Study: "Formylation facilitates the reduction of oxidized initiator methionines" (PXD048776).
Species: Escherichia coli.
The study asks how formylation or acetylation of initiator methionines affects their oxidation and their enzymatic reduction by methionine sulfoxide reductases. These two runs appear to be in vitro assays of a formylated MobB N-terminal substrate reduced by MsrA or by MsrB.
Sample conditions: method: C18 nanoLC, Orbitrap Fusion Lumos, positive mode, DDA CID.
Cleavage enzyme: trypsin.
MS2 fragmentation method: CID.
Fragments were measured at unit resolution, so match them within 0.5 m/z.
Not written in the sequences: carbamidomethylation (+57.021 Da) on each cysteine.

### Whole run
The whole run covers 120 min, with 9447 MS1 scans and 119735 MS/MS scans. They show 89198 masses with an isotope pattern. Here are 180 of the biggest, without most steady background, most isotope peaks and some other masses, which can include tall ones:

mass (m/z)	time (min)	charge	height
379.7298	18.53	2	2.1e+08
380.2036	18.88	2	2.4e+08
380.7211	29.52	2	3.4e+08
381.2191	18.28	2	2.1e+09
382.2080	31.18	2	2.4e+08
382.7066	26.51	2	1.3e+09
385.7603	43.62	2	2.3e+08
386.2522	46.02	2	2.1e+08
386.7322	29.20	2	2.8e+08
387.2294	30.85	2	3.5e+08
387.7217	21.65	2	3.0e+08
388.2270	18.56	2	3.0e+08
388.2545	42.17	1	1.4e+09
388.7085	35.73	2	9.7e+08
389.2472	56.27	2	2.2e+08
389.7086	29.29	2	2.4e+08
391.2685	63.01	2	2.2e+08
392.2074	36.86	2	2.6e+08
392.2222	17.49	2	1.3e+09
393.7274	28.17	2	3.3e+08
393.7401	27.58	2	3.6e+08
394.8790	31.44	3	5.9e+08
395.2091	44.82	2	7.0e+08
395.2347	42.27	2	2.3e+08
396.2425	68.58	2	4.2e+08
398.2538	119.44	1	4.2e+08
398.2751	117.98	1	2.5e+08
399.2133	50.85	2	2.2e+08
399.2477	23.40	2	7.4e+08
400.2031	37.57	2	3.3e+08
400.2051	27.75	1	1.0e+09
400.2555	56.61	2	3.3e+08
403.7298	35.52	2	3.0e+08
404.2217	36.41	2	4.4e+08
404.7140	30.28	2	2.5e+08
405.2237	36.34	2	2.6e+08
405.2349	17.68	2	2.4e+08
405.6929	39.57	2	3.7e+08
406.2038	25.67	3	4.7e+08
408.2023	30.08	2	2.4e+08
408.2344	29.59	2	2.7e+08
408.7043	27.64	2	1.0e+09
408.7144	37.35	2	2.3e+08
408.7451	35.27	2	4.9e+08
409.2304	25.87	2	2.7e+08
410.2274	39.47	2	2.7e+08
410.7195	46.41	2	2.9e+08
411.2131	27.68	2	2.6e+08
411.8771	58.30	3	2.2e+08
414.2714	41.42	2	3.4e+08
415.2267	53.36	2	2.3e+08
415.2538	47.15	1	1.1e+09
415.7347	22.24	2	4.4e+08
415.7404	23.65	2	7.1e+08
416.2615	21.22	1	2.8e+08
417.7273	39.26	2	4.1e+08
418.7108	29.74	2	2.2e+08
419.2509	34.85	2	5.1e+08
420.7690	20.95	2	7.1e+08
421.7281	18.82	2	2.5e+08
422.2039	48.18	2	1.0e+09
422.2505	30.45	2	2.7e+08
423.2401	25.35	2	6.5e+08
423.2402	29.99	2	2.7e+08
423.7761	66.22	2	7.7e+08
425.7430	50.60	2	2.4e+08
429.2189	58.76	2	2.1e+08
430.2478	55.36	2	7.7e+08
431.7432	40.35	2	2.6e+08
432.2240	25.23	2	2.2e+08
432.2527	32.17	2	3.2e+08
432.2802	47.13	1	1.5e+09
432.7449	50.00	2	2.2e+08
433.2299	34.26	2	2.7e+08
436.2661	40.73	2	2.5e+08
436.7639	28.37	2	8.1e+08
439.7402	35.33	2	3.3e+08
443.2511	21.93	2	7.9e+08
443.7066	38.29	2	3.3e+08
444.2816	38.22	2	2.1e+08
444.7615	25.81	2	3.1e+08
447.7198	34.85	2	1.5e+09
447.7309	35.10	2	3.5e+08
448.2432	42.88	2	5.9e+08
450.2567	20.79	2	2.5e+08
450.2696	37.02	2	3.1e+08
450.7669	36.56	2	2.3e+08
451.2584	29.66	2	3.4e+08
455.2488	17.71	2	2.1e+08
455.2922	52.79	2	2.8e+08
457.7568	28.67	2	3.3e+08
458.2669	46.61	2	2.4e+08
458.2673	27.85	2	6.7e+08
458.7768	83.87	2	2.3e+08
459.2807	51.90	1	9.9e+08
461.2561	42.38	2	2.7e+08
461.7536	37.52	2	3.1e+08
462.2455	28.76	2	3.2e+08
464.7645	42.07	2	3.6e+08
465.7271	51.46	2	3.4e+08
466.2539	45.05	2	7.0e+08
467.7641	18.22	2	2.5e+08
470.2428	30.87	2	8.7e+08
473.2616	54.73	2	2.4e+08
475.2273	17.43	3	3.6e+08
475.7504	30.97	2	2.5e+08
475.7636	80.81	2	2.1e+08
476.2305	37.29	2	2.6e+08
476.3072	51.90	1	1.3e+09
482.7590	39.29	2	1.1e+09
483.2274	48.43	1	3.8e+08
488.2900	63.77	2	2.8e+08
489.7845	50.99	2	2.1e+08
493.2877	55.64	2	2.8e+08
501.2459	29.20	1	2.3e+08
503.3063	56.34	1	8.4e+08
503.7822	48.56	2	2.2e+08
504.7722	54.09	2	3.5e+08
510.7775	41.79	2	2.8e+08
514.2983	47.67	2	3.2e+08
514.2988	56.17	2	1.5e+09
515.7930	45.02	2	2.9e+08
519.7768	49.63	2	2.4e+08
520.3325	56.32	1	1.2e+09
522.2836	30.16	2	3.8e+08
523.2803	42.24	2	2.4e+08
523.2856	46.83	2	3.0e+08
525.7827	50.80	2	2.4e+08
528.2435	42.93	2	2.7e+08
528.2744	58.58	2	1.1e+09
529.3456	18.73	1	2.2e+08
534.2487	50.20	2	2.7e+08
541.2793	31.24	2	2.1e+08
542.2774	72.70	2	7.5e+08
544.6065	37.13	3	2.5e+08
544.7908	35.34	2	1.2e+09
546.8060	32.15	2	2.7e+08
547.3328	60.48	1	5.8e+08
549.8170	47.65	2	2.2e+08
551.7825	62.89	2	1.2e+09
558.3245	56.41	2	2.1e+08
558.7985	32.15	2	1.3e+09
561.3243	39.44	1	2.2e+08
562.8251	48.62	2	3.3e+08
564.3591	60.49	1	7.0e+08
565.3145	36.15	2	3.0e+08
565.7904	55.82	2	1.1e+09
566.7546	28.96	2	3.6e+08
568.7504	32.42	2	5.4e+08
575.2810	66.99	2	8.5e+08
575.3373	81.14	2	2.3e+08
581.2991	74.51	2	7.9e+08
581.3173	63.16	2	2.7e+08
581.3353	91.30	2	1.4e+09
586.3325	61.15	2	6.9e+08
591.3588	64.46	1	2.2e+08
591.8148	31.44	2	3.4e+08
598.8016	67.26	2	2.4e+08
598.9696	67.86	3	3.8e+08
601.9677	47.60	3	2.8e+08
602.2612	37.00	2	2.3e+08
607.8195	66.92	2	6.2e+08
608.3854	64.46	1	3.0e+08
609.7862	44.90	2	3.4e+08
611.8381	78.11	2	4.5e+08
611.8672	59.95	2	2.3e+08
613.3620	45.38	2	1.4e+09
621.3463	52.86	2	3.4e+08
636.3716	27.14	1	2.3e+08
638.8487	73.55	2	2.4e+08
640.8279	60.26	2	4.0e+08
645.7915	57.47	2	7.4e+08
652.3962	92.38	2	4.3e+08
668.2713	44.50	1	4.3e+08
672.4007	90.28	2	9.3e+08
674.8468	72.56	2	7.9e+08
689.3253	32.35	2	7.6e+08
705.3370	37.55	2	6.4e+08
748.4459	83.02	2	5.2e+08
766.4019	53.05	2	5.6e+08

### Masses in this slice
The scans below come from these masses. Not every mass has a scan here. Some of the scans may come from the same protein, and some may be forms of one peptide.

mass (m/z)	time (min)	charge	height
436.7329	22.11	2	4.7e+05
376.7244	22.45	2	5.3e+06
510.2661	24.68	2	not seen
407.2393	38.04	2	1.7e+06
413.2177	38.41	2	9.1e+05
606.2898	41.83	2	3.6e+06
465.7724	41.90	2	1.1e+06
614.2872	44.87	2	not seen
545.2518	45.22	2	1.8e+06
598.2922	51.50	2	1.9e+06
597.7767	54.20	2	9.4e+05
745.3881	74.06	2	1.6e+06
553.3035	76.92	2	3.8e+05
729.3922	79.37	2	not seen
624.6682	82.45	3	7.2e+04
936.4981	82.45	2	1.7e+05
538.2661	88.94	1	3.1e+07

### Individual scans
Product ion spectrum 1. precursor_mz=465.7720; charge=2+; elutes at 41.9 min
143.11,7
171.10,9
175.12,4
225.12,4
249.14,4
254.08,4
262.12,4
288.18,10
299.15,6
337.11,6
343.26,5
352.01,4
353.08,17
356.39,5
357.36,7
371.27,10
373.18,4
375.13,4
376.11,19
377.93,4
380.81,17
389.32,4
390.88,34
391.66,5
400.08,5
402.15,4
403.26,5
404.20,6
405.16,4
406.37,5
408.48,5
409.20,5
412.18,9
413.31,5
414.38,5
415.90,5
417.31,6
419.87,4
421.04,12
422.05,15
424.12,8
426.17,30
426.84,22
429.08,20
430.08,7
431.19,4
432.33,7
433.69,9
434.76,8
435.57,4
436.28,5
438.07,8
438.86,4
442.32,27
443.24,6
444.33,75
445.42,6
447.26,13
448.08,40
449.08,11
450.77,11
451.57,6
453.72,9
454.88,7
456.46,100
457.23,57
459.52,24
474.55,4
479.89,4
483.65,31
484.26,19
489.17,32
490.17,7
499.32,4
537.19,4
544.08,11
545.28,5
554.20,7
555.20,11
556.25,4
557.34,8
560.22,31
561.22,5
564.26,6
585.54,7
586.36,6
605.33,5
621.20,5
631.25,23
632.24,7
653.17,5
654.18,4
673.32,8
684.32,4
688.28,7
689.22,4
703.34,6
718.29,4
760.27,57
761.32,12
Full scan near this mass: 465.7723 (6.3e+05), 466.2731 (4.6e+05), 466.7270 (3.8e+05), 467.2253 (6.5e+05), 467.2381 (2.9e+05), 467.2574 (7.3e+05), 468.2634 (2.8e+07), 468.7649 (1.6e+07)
Best hit: AVSLAINSR
Chance of being right: 99%
Source protein: CDP-diacylglycerol pyrophosphatase (cdh, Q8X7A5)
Marked peaks: parent-H2O^2+ (456.46) | y7 (760.27) | y4 (489.17) | y5 (560.22) | b5 (442.32) | y3 (376.11) | y7^2+ (380.81) | b4-H2O (353.08) | y7 iso1 (761.32) | b6 (555.20) | b4 (371.27) | b2 (171.10) | b5-H2O (424.12) | y6 (673.32) | y4 iso1 (490.17) | a2 (143.11) | b5 iso1 (443.24) | y5 iso1 (561.22) | y2 (262.12) | y1 (175.12) | b6 iso1 (556.25)

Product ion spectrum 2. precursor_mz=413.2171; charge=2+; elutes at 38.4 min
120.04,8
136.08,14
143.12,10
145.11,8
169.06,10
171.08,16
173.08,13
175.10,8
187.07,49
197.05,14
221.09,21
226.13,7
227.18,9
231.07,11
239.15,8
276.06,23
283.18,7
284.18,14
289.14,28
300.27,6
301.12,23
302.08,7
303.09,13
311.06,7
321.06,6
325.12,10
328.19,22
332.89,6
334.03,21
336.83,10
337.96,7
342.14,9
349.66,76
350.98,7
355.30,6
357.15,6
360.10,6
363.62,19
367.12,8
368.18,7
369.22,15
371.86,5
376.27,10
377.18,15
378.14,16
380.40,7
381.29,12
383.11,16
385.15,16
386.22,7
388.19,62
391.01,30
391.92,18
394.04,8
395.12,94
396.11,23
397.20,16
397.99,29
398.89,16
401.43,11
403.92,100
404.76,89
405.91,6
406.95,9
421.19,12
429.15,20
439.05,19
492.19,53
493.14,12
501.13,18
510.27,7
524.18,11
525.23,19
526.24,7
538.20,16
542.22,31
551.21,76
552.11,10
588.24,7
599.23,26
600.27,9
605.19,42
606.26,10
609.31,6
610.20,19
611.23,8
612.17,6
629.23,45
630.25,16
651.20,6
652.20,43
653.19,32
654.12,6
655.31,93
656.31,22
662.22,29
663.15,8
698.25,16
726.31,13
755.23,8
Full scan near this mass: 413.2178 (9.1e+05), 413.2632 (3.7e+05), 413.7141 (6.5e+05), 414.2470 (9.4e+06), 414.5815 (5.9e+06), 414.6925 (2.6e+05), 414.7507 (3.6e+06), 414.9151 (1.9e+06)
Best hit: YGLAM[Oxidation]VR
Chance of being right: 98%
Source protein: CDP-diacylglycerol pyrophosphatase (cdh, Q8X7A5)
Marked peaks: parent-H2O^2+ (403.92) | y4 (492.19) | y5 (605.19) | y6 (662.22) | b2 (221.09) | b3 (334.03) | y5^2+ (303.09) | y4 iso1 (493.14) | y3 (421.19) | y5 iso1 (606.26) | y6 iso1 (663.15) | y1 (175.10) | y5-NH3 (588.24) | b6 (651.20)

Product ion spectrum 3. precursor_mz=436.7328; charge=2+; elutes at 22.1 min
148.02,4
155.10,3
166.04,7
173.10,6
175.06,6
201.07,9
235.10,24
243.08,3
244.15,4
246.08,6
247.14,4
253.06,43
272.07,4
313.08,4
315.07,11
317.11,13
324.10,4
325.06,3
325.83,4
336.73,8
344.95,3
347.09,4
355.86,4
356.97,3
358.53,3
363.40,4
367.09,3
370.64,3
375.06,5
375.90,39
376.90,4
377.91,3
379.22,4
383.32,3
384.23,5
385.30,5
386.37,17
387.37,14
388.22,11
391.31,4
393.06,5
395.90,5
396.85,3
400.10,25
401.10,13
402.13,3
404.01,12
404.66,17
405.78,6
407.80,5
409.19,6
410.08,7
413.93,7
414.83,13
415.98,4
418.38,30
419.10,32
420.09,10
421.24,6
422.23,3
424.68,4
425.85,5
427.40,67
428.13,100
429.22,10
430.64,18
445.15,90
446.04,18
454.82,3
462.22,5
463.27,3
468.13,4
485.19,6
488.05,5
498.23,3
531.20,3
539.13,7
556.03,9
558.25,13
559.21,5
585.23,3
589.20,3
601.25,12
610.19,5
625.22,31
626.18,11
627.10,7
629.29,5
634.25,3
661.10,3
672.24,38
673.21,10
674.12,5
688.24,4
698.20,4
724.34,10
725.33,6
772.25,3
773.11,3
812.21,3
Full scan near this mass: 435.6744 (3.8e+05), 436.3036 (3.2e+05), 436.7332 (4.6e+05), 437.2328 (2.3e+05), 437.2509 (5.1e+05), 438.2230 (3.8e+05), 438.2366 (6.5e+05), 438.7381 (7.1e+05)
Best hit: AENIGAAAR
Chance of being right: 99%
Source protein: Uncharacterized tRNA/rRNA methyltransferase LasT (lasT, P37005)
Marked peaks: y5 (445.15) | parent-H2O^2+ (427.40) | y7 (672.24) | a4 (400.10) | y5 iso1 (446.04) | y3 (317.11) | y6 (558.25) | b3 (315.07) | y7 iso1 (673.21) | b2 (201.07) | b4-H2O (410.08) | b6-NH3 (539.13) | y2 (246.08) | b5 (485.19) | a2 (173.10) | y1 (175.06) | y6 iso1 (559.21) | b7-NH3 (610.19) | b8 (698.20) | b5-NH3 (468.13)

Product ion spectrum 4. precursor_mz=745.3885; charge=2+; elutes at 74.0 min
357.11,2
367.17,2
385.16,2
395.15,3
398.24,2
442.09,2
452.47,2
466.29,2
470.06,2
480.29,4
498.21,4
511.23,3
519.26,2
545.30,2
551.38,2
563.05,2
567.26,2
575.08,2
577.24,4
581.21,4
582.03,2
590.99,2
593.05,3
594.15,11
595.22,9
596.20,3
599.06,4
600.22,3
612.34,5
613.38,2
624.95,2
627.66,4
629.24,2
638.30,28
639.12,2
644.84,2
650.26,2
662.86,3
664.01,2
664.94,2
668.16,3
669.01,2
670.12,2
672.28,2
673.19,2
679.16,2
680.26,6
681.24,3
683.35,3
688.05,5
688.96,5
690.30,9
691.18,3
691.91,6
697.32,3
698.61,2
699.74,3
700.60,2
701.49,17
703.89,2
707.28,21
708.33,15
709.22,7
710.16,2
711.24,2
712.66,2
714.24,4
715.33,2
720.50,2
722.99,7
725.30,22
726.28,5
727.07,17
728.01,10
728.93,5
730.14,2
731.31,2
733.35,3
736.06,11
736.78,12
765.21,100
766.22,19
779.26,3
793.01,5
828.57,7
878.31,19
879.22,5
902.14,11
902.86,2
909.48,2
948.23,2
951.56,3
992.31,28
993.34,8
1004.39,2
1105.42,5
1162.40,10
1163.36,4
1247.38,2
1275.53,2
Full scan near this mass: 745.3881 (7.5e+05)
Best hit: ITIGLNLPSGEM[Dioxidation]GR
Chance of being right: 85%
Source protein: Aspartate carbamoyltransferase regulatory chain (pyrI, P0A7F5)
Marked peaks: y7 (765.21) | y9 (992.31) | y12^2+ (638.30) | b7 (725.30) | b7-H2O (707.28) | y7 iso1 (766.22) | y8 (878.31) | b6-H2O (594.15) | parent-H2O^2+ (736.06) | y11 (1162.40) | y9 iso1 (993.34) | y8 iso1 (879.22) | b6 (612.34) | b7 iso1 (726.28) | y10 (1105.42) | y5 (581.21) | y11 iso1 (1163.36) | b5-H2O (480.29) | b5 (498.21) | y6 (668.16) | a7 (697.32) | y3 (395.15) | y5 iso1 (582.03) | b6 iso1 (613.38)

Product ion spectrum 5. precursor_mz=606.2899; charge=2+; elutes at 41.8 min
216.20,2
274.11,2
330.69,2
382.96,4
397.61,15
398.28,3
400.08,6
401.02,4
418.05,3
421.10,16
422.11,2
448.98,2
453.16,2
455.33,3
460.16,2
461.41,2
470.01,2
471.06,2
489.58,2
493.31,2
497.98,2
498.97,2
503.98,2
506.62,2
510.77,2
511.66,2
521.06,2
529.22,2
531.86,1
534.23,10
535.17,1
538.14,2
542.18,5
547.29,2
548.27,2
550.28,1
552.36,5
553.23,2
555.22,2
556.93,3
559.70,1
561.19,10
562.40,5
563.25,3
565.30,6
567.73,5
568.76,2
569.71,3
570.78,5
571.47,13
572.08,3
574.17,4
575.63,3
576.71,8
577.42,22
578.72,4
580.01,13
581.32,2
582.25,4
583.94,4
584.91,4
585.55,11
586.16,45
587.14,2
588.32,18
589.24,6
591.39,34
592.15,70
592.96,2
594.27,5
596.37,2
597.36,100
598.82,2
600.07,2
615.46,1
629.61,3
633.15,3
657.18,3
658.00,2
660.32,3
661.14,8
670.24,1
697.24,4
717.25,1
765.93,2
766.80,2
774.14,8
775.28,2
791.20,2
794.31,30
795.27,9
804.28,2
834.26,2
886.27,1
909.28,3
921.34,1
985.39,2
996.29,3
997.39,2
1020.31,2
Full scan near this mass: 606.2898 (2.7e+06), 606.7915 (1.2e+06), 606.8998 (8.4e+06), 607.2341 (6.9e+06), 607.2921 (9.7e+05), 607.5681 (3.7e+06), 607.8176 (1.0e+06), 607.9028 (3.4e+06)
Best hit: QSSDPYIM[Oxidation]VR
Chance of being right: 99%
Source protein: Intermembrane phospholipid transport system lipoprotein MlaA (mlaA, P76506)
Marked peaks: parent-H2O^2+ (597.36) | y6 (794.31) | y3 (421.10) | y6^2+ (397.61) | y4 (534.23) | y6 iso1 (795.27) | b7-NH3 (774.14) | b6-NH3 (661.14) | b4-H2O (400.08) | y5 (697.24) | b6-H2O (660.32) | b4 (418.05) | y7 (909.28) | y2 (274.11) | b9-NH3 (1020.31) | y3 iso1 (422.11) | b7 (791.20) | b7-NH3 iso1 (775.28) | y4 iso1 (535.17)

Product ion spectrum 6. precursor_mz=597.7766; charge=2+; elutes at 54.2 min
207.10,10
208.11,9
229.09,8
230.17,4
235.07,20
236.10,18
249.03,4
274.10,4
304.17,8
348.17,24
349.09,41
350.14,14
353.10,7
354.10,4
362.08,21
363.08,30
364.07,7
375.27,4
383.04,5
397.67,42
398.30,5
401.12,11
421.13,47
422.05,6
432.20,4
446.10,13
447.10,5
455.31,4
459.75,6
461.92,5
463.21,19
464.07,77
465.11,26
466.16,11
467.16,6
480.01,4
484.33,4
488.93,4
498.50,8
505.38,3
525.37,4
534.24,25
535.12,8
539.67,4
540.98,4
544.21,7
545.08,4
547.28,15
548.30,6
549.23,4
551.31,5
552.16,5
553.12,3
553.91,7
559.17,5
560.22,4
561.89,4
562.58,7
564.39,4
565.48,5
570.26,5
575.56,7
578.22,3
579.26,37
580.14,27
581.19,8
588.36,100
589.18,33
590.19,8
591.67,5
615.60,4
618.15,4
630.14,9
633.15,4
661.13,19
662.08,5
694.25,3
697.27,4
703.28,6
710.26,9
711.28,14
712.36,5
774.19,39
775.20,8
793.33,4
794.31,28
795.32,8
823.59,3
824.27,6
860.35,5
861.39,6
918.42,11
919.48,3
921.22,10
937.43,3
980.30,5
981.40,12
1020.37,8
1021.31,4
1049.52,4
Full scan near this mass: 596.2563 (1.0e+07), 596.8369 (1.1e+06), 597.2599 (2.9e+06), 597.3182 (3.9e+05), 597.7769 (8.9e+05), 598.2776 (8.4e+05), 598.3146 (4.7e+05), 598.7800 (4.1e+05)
Against scan 5, this peptide measures about 17.03 Da lighter. The peaks in common include scan 5's y2, y3, y4, y5, y6 and y6^2+. Shifted by that mass: scan 5's b4 to 401.12, b7 to 774.19.
Best hit: [Gln->pyro-Glu]-QSSDPYIM[Oxidation]VR
Chance of being right: 99%
Source protein: Intermembrane phospholipid transport system lipoprotein MlaA (mlaA, P76506)
Marked peaks: parent-H2O^2+ (588.36) | y3 (421.13) | y6^2+ (397.67) | y5^2+ (349.09) | b7 (774.19) | y6 (794.31) | y4 (534.24) | b6 (661.13) | y7-H2O^2+ (446.10) | b4 (401.12) | b8 (921.22) | b9 (1020.37) | y6 iso1 (795.32) | b7 iso1 (775.20) | y4 iso1 (535.12) | y3 iso1 (422.05) | b4-H2O (383.04) | b6 iso1 (662.08) | y5 (697.27) | b5-H2O (480.01) | b9 iso1 (1021.31) | y2 (274.10)

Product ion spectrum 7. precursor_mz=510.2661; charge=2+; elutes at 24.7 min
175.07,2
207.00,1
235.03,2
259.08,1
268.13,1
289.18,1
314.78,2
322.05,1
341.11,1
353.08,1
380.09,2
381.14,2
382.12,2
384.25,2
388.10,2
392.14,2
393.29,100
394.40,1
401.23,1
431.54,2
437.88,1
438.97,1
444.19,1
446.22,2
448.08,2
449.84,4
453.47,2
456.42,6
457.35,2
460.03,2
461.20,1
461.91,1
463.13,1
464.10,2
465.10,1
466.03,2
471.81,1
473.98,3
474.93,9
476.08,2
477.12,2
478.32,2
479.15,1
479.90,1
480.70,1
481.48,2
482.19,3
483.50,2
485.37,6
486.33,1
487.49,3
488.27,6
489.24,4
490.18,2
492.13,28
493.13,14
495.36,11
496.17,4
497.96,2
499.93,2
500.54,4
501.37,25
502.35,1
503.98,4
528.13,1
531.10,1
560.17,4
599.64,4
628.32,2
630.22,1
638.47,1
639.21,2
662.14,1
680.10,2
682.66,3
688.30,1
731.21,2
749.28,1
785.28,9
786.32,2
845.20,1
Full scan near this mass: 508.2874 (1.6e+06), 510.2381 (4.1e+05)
Best hit: YAPQATVNR
Chance of being right: 99%
Source protein: Aspartate carbamoyltransferase regulatory chain (pyrI, P0A7F5)
Marked peaks: y7^2+ (393.29) | parent-H2O^2+ (501.37) | y7 (785.28) | y5 (560.17) | y7 iso1 (786.32) | b2 (235.03)

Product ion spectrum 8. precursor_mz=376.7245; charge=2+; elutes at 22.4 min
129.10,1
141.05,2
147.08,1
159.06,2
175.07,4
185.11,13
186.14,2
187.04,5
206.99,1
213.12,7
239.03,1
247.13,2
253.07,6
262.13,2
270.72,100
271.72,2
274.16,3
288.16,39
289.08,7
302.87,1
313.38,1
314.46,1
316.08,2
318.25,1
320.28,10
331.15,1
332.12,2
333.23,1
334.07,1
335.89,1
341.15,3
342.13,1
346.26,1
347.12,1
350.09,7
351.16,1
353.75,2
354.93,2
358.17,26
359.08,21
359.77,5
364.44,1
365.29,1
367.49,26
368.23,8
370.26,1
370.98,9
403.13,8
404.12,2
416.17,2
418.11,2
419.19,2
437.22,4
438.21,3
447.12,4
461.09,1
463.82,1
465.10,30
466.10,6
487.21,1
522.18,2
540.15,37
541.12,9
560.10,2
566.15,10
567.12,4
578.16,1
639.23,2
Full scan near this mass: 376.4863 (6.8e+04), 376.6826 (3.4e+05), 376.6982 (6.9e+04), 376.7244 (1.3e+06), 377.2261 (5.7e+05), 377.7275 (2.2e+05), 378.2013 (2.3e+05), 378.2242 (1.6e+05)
Best hit: QAAPPLR
Chance of being right: 60%
Source protein: Transport protein (mhpT, A0A0H3JFU9), if the peptide is right
Marked peaks: y2 (288.16) | b5 (465.10) | parent-H2O^2+ (367.49) | b4-H2O (350.09) | b5 iso1 (466.10) | b3-H2O (253.07) | a5 (437.22) | b5-H2O (447.12) | y1 (175.07)

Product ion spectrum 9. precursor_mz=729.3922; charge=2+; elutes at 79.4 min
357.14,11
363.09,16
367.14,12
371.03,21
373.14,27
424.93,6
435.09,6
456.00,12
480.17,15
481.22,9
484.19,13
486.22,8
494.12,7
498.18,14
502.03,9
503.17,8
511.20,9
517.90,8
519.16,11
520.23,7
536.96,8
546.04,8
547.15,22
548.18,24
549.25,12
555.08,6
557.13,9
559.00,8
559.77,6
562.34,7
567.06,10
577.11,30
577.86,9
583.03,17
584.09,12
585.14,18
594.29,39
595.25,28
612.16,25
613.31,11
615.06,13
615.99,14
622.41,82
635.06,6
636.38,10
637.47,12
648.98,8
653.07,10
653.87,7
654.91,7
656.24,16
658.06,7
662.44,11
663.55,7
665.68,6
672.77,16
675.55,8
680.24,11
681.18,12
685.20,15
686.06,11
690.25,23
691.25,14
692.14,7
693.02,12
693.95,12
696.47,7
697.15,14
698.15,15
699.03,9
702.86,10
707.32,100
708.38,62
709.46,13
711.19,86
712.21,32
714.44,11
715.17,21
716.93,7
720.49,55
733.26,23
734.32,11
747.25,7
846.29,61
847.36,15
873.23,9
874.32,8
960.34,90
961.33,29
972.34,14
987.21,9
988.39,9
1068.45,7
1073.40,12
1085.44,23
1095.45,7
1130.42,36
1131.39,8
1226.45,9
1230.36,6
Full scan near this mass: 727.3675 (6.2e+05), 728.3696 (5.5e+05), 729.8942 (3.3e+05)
Relative to scan 4, the neutral mass is about 31.99 Da lighter. Shared peaks include that scan's b5 and b6. Moved by the same mass: scan 4's y3 to 363.09, y7 to 733.26, y8 to 846.29, y9 to 960.34, y10 to 1073.40.
Best hit: ITIGLNLPSGEMGR
Chance of being right: 99%
Source protein: Aspartate carbamoyltransferase regulatory chain (pyrI, P0A7F5)
Marked peaks: b7-H2O (707.32) | y9 (960.34) | y12^2+ (622.41) | y8 (846.29) | parent-H2O^2+ (720.49) | b6-H2O (594.29) | y11 (1130.42) | y9 iso1 (961.33) | b6 (612.16) | y7 (733.26) | y7-H2O (715.17) | y13^2+ (672.77) | y3 (363.09) | b5-H2O (480.17) | y8 iso1 (847.36) | b5 (498.18) | y10 (1073.40) | b4-H2O (367.14) | a4 (357.14) | b6 iso1 (613.31) | y7 iso1 (734.32) | b12 (1226.45) | y11 iso1 (1131.39) | b11 (1095.45)

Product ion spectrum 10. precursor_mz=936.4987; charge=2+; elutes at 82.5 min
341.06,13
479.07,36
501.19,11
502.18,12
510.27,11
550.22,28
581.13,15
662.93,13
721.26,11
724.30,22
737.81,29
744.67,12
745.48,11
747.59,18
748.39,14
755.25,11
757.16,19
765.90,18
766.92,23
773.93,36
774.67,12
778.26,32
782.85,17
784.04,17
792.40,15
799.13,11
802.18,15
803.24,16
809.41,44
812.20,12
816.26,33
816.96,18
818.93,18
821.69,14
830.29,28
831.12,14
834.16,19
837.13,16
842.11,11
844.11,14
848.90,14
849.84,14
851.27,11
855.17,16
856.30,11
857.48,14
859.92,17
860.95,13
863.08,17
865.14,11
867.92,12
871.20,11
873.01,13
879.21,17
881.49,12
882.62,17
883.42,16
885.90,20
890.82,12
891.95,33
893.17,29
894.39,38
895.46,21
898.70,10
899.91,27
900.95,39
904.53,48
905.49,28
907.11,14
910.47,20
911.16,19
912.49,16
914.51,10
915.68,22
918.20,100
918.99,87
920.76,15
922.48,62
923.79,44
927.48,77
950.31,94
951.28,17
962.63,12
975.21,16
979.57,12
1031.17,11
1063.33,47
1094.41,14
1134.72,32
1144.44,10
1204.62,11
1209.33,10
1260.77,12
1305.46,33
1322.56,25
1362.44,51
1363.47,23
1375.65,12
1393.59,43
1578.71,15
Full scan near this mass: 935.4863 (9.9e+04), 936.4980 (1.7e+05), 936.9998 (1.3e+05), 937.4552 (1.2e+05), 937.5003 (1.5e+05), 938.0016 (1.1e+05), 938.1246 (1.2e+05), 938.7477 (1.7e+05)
Best hit: IVLALGGNALGDDLAGQM[Oxidation]K
Chance of being right: 99%
Source protein: Carbamate kinase-like protein YqeA (yqeA, Q46807)
Marked peaks: y9 (950.31) | parent-H2O^2+ (927.48) | b10 (922.48) | y14 (1362.44) | b10-H2O (904.53) | y10 (1063.33) | b9 (809.41) | b15 (1393.59) | y16^2+ (773.93) | y4 (479.07) | y13 (1305.46) | y7 (778.26) | y11 (1134.72) | y17^2+ (830.29) | b10-H2O iso1 (905.49) | y5 (550.22) | b14 (1322.56) | y14 iso1 (1363.47) | y9 iso1 (951.28) | b17 (1578.71) | b9-NH3 (792.40) | b12 (1094.41) | b15-H2O (1375.65) | b11 (979.57) | b8-NH3 (721.26) | b5 (510.27) | b13 (1209.33)

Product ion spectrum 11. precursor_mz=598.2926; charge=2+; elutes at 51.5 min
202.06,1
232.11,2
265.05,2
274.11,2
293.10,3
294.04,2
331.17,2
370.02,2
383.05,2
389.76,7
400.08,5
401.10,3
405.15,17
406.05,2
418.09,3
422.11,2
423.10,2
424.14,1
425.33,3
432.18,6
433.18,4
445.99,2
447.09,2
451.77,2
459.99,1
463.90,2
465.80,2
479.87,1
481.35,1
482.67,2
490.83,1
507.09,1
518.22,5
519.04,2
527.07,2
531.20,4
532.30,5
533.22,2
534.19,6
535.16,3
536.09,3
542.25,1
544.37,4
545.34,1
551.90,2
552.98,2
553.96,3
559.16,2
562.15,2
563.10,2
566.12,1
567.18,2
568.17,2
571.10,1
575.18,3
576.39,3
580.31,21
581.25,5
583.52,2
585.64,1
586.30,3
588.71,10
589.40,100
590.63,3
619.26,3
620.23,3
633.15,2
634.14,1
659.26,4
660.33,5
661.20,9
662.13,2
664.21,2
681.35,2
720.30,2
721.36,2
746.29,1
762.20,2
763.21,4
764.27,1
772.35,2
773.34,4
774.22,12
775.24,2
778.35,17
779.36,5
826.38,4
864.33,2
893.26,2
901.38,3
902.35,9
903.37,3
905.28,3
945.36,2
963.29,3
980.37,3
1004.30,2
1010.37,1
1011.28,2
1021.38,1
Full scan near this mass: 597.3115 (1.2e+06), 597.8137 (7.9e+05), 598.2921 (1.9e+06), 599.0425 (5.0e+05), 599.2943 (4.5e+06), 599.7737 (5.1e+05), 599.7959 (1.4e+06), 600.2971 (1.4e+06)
Relative to scan 5, the neutral mass is about 15.99 Da lighter. Recurring here: that scan's b4. Moved by the same mass: scan 5's y3 to 405.15, y4 to 518.22, y6 to 778.35.
Best hit: QSSDPYIMVR
Chance of being right: 99%
Source protein: Intermembrane phospholipid transport system lipoprotein MlaA (mlaA, P76506)
Marked peaks: parent-H2O^2+ (589.40) | y6 (778.35) | y3 (405.15) | b7-NH3 (774.22) | b6-NH3 (661.20) | y6 iso1 (779.36) | b6-H2O (660.33) | y4 (518.22) | b4-H2O (400.08) | b7-H2O (773.34) | y8 (980.37) | b8-NH3 (905.28) | b4 (418.09) | b9-NH3 (1004.30) | b6-NH3 iso1 (662.13) | b7-NH3 iso1 (775.24) | y4 iso1 (519.04) | y3 iso1 (406.05)

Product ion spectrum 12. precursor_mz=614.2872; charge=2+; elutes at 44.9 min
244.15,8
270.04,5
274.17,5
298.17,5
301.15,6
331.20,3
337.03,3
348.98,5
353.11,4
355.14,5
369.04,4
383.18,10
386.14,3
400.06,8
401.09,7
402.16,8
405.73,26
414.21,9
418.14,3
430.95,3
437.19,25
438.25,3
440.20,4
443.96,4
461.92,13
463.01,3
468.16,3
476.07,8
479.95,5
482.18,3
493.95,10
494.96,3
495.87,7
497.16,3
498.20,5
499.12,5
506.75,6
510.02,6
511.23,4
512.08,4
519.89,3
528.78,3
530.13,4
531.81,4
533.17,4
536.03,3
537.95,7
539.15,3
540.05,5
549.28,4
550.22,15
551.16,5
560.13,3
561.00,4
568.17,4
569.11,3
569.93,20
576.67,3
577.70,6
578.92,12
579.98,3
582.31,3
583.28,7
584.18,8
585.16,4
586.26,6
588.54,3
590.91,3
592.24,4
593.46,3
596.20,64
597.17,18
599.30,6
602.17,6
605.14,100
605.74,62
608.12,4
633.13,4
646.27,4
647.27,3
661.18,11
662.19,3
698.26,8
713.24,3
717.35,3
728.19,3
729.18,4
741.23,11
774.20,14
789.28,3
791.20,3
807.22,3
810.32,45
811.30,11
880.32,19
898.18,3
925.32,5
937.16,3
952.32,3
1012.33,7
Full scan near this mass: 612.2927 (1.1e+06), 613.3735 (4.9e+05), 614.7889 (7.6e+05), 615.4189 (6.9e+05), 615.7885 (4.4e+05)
Relative to scan 11, the neutral mass is about 31.99 Da heavier. Shared peaks include scan 11's b4. Moved by the same mass: that scan's y3 to 437.19, y4 to 550.22, y6 to 810.32, y8 to 1012.33.
Best hit: QSSDPYIM[Dioxidation]VR
Chance of being right: 90%
Source protein: Intermembrane phospholipid transport system lipoprotein MlaA (mlaA, P76506)
Marked peaks: parent-H2O^2+ (605.14) | y6 (810.32) | y6^2+ (405.73) | y3 (437.19) | y4 (550.22) | b7-NH3 (774.20) | b6-NH3 (661.18) | y6 iso1 (811.30) | b4-H2O (400.06) | y8 (1012.33) | y7 (925.32) | y2 (274.17) | y4 iso1 (551.16) | b4 (418.14) | b6-NH3 iso1 (662.19) | b5-H2O (497.16) | b7 (791.20) | y3 iso1 (438.25) | y5 (713.24)

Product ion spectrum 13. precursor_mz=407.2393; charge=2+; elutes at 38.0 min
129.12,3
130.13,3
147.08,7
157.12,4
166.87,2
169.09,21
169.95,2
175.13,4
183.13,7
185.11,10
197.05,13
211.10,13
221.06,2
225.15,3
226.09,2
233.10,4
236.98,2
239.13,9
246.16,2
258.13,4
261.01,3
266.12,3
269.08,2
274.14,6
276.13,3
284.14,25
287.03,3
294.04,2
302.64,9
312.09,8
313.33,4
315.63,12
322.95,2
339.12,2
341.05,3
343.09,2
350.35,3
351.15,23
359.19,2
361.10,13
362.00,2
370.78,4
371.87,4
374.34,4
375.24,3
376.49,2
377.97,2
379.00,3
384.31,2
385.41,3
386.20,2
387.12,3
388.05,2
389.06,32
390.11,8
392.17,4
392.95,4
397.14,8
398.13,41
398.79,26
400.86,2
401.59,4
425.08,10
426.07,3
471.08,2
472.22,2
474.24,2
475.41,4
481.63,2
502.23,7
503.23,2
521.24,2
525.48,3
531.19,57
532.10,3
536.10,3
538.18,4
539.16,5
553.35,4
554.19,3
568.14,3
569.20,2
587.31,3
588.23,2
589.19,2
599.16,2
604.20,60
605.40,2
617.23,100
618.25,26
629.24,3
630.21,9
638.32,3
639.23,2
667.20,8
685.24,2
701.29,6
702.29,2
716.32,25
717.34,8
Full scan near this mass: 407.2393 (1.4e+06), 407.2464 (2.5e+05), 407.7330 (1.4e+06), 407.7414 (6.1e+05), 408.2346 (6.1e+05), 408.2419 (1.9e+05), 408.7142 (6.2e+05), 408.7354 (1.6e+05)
Best hit: PVDIIEK
Chance of being right: 99%
Source protein: Carbamate kinase-like protein YqeA (yqeA, Q46807)
Marked peaks: y5 (617.23) | parent-H2O^2+ (398.13) | y3 (389.06) | y5 iso1 (618.25) | y6 (716.32) | a3 (284.14) | a2 (169.09) | b2 (197.05) | b4 (425.08) | a4 (397.14) | b6 (667.20) | y3 iso1 (390.11) | b3 (312.09) | y6 iso1 (717.34) | y1 (147.08) | y4 (502.23) | b5 (538.18) | y2 (276.13) | b4 iso1 (426.07) | y4 iso1 (503.23) | b3-H2O (294.04)

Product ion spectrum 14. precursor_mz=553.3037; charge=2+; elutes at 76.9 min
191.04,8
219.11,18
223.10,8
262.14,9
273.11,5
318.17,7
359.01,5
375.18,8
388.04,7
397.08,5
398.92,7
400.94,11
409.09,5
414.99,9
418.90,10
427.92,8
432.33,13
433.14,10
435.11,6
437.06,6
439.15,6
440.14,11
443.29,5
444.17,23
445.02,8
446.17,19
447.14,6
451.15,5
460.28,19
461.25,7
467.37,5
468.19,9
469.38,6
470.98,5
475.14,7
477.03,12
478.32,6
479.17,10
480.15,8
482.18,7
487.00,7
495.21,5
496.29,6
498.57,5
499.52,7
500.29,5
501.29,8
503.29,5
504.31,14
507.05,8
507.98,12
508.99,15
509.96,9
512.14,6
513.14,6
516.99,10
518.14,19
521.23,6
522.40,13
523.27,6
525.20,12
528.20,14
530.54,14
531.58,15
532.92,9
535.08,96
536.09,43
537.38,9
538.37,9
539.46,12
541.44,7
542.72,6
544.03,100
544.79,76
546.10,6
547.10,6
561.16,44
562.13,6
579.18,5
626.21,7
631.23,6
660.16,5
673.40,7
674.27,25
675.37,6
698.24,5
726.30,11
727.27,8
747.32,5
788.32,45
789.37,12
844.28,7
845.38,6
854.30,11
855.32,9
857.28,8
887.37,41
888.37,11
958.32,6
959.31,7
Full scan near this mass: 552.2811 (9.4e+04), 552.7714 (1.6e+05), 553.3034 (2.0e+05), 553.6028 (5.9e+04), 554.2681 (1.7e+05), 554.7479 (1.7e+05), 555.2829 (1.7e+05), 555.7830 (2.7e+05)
Best hit: FAVNLDALSR
Chance of being right: 99%
Source protein: Protein YfiR (yfiR, P64549)
Marked peaks: parent-H2O^2+ (544.03) | y7 (788.32) | y5 (561.16) | y8 (887.37) | y6 (674.27) | y8^2+ (444.17) | y4 (446.17) | b2 (219.11) | b5-NH3 (528.20) | y7 iso1 (789.37) | y8 iso1 (888.37) | y2 (262.14) | a2 (191.04) | y3 (375.18) | b8 (844.28) | b3 (318.17) | y6 iso1 (675.37) | y5 iso1 (562.13) | y4 iso1 (447.14) | b6 (660.16)

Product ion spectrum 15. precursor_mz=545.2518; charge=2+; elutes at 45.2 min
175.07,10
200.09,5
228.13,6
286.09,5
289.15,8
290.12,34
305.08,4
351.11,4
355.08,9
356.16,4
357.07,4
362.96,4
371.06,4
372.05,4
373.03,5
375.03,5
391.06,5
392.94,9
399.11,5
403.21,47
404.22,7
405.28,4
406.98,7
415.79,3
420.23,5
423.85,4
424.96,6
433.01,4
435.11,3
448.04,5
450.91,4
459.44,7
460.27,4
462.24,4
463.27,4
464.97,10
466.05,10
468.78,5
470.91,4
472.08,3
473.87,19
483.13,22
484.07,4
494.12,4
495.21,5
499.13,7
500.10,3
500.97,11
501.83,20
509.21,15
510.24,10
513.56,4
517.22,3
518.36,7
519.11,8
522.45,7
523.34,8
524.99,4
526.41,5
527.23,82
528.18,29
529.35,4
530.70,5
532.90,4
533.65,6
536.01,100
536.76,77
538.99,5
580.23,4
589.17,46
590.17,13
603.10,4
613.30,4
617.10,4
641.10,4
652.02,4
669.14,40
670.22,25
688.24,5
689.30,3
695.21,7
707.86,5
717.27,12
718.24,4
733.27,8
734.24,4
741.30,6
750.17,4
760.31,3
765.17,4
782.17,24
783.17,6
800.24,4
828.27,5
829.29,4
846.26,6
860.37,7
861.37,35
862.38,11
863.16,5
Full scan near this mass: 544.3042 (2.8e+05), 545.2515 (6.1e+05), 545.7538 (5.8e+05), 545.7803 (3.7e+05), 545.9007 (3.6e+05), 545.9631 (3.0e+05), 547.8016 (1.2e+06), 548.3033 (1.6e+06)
Best hit: ENEQWLDR
Chance of being right: 99%
Source protein: Carbamate kinase-like protein YqeA (yqeA, Q46807)
Marked peaks: parent-H2O^2+ (536.01) | y3 (403.21) | y4 (589.17) | b5-H2O (669.14) | y2 (290.12) | b4-H2O (483.13) | y4 iso1 (590.17) | y5 (717.27) | y1 (175.07) | b3-H2O (355.08) | y3 iso1 (404.22) | b3 (373.03) | y5 iso1 (718.24) | b6 (800.24)

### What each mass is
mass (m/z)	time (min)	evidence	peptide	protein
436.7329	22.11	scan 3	AENIGAAAR	lasT
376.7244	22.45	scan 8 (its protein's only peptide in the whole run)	QAAPPLR (uncertain)	mhpT, if the peptide is right (rests on one peptide)
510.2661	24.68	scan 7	YAPQATVNR	pyrI
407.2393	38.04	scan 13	PVDIIEK	yqeA
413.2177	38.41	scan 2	YGLAM[Oxidation]VR	cdh
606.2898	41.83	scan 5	QSSDPYIM[Oxidation]VR	mlaA
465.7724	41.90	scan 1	AVSLAINSR	cdh
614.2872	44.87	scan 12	QSSDPYIM[Dioxidation]VR	mlaA
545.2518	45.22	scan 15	ENEQWLDR	yqeA
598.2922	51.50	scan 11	QSSDPYIMVR	mlaA
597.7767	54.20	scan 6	[Gln->pyro-Glu]-QSSDPYIM[Oxidation]VR	mlaA
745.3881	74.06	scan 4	ITIGLNLPSGEM[Dioxidation]GR	pyrI
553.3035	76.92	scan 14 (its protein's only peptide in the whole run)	FAVNLDALSR	yfiR (rests on one peptide)
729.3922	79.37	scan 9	ITIGLNLPSGEMGR	pyrI
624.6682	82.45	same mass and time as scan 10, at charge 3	IVLALGGNALGDDLAGQM[Oxidation]K	yqeA
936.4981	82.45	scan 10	IVLALGGNALGDDLAGQM[Oxidation]K	yqeA
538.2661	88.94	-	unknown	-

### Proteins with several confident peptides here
- Scans 1 and 2: 2 peptides of CDP-diacylglycerol pyrophosphatase (cdh, Q8X7A5). These scans cover residues 123-131 and 210-216 of its 251 residues.
- Scans 4, 7 and 9: 2 peptides of Aspartate carbamoyltransferase regulatory chain (pyrI, P0A7F5). These scans cover residues 42-55 and 77-85 of its 153 residues.
- Scans 10, 13 and 15: 3 peptides of Carbamate kinase-like protein YqeA (yqeA, Q46807). These scans cover residues 5-23, 165-171 and 242-249 of its 310 residues.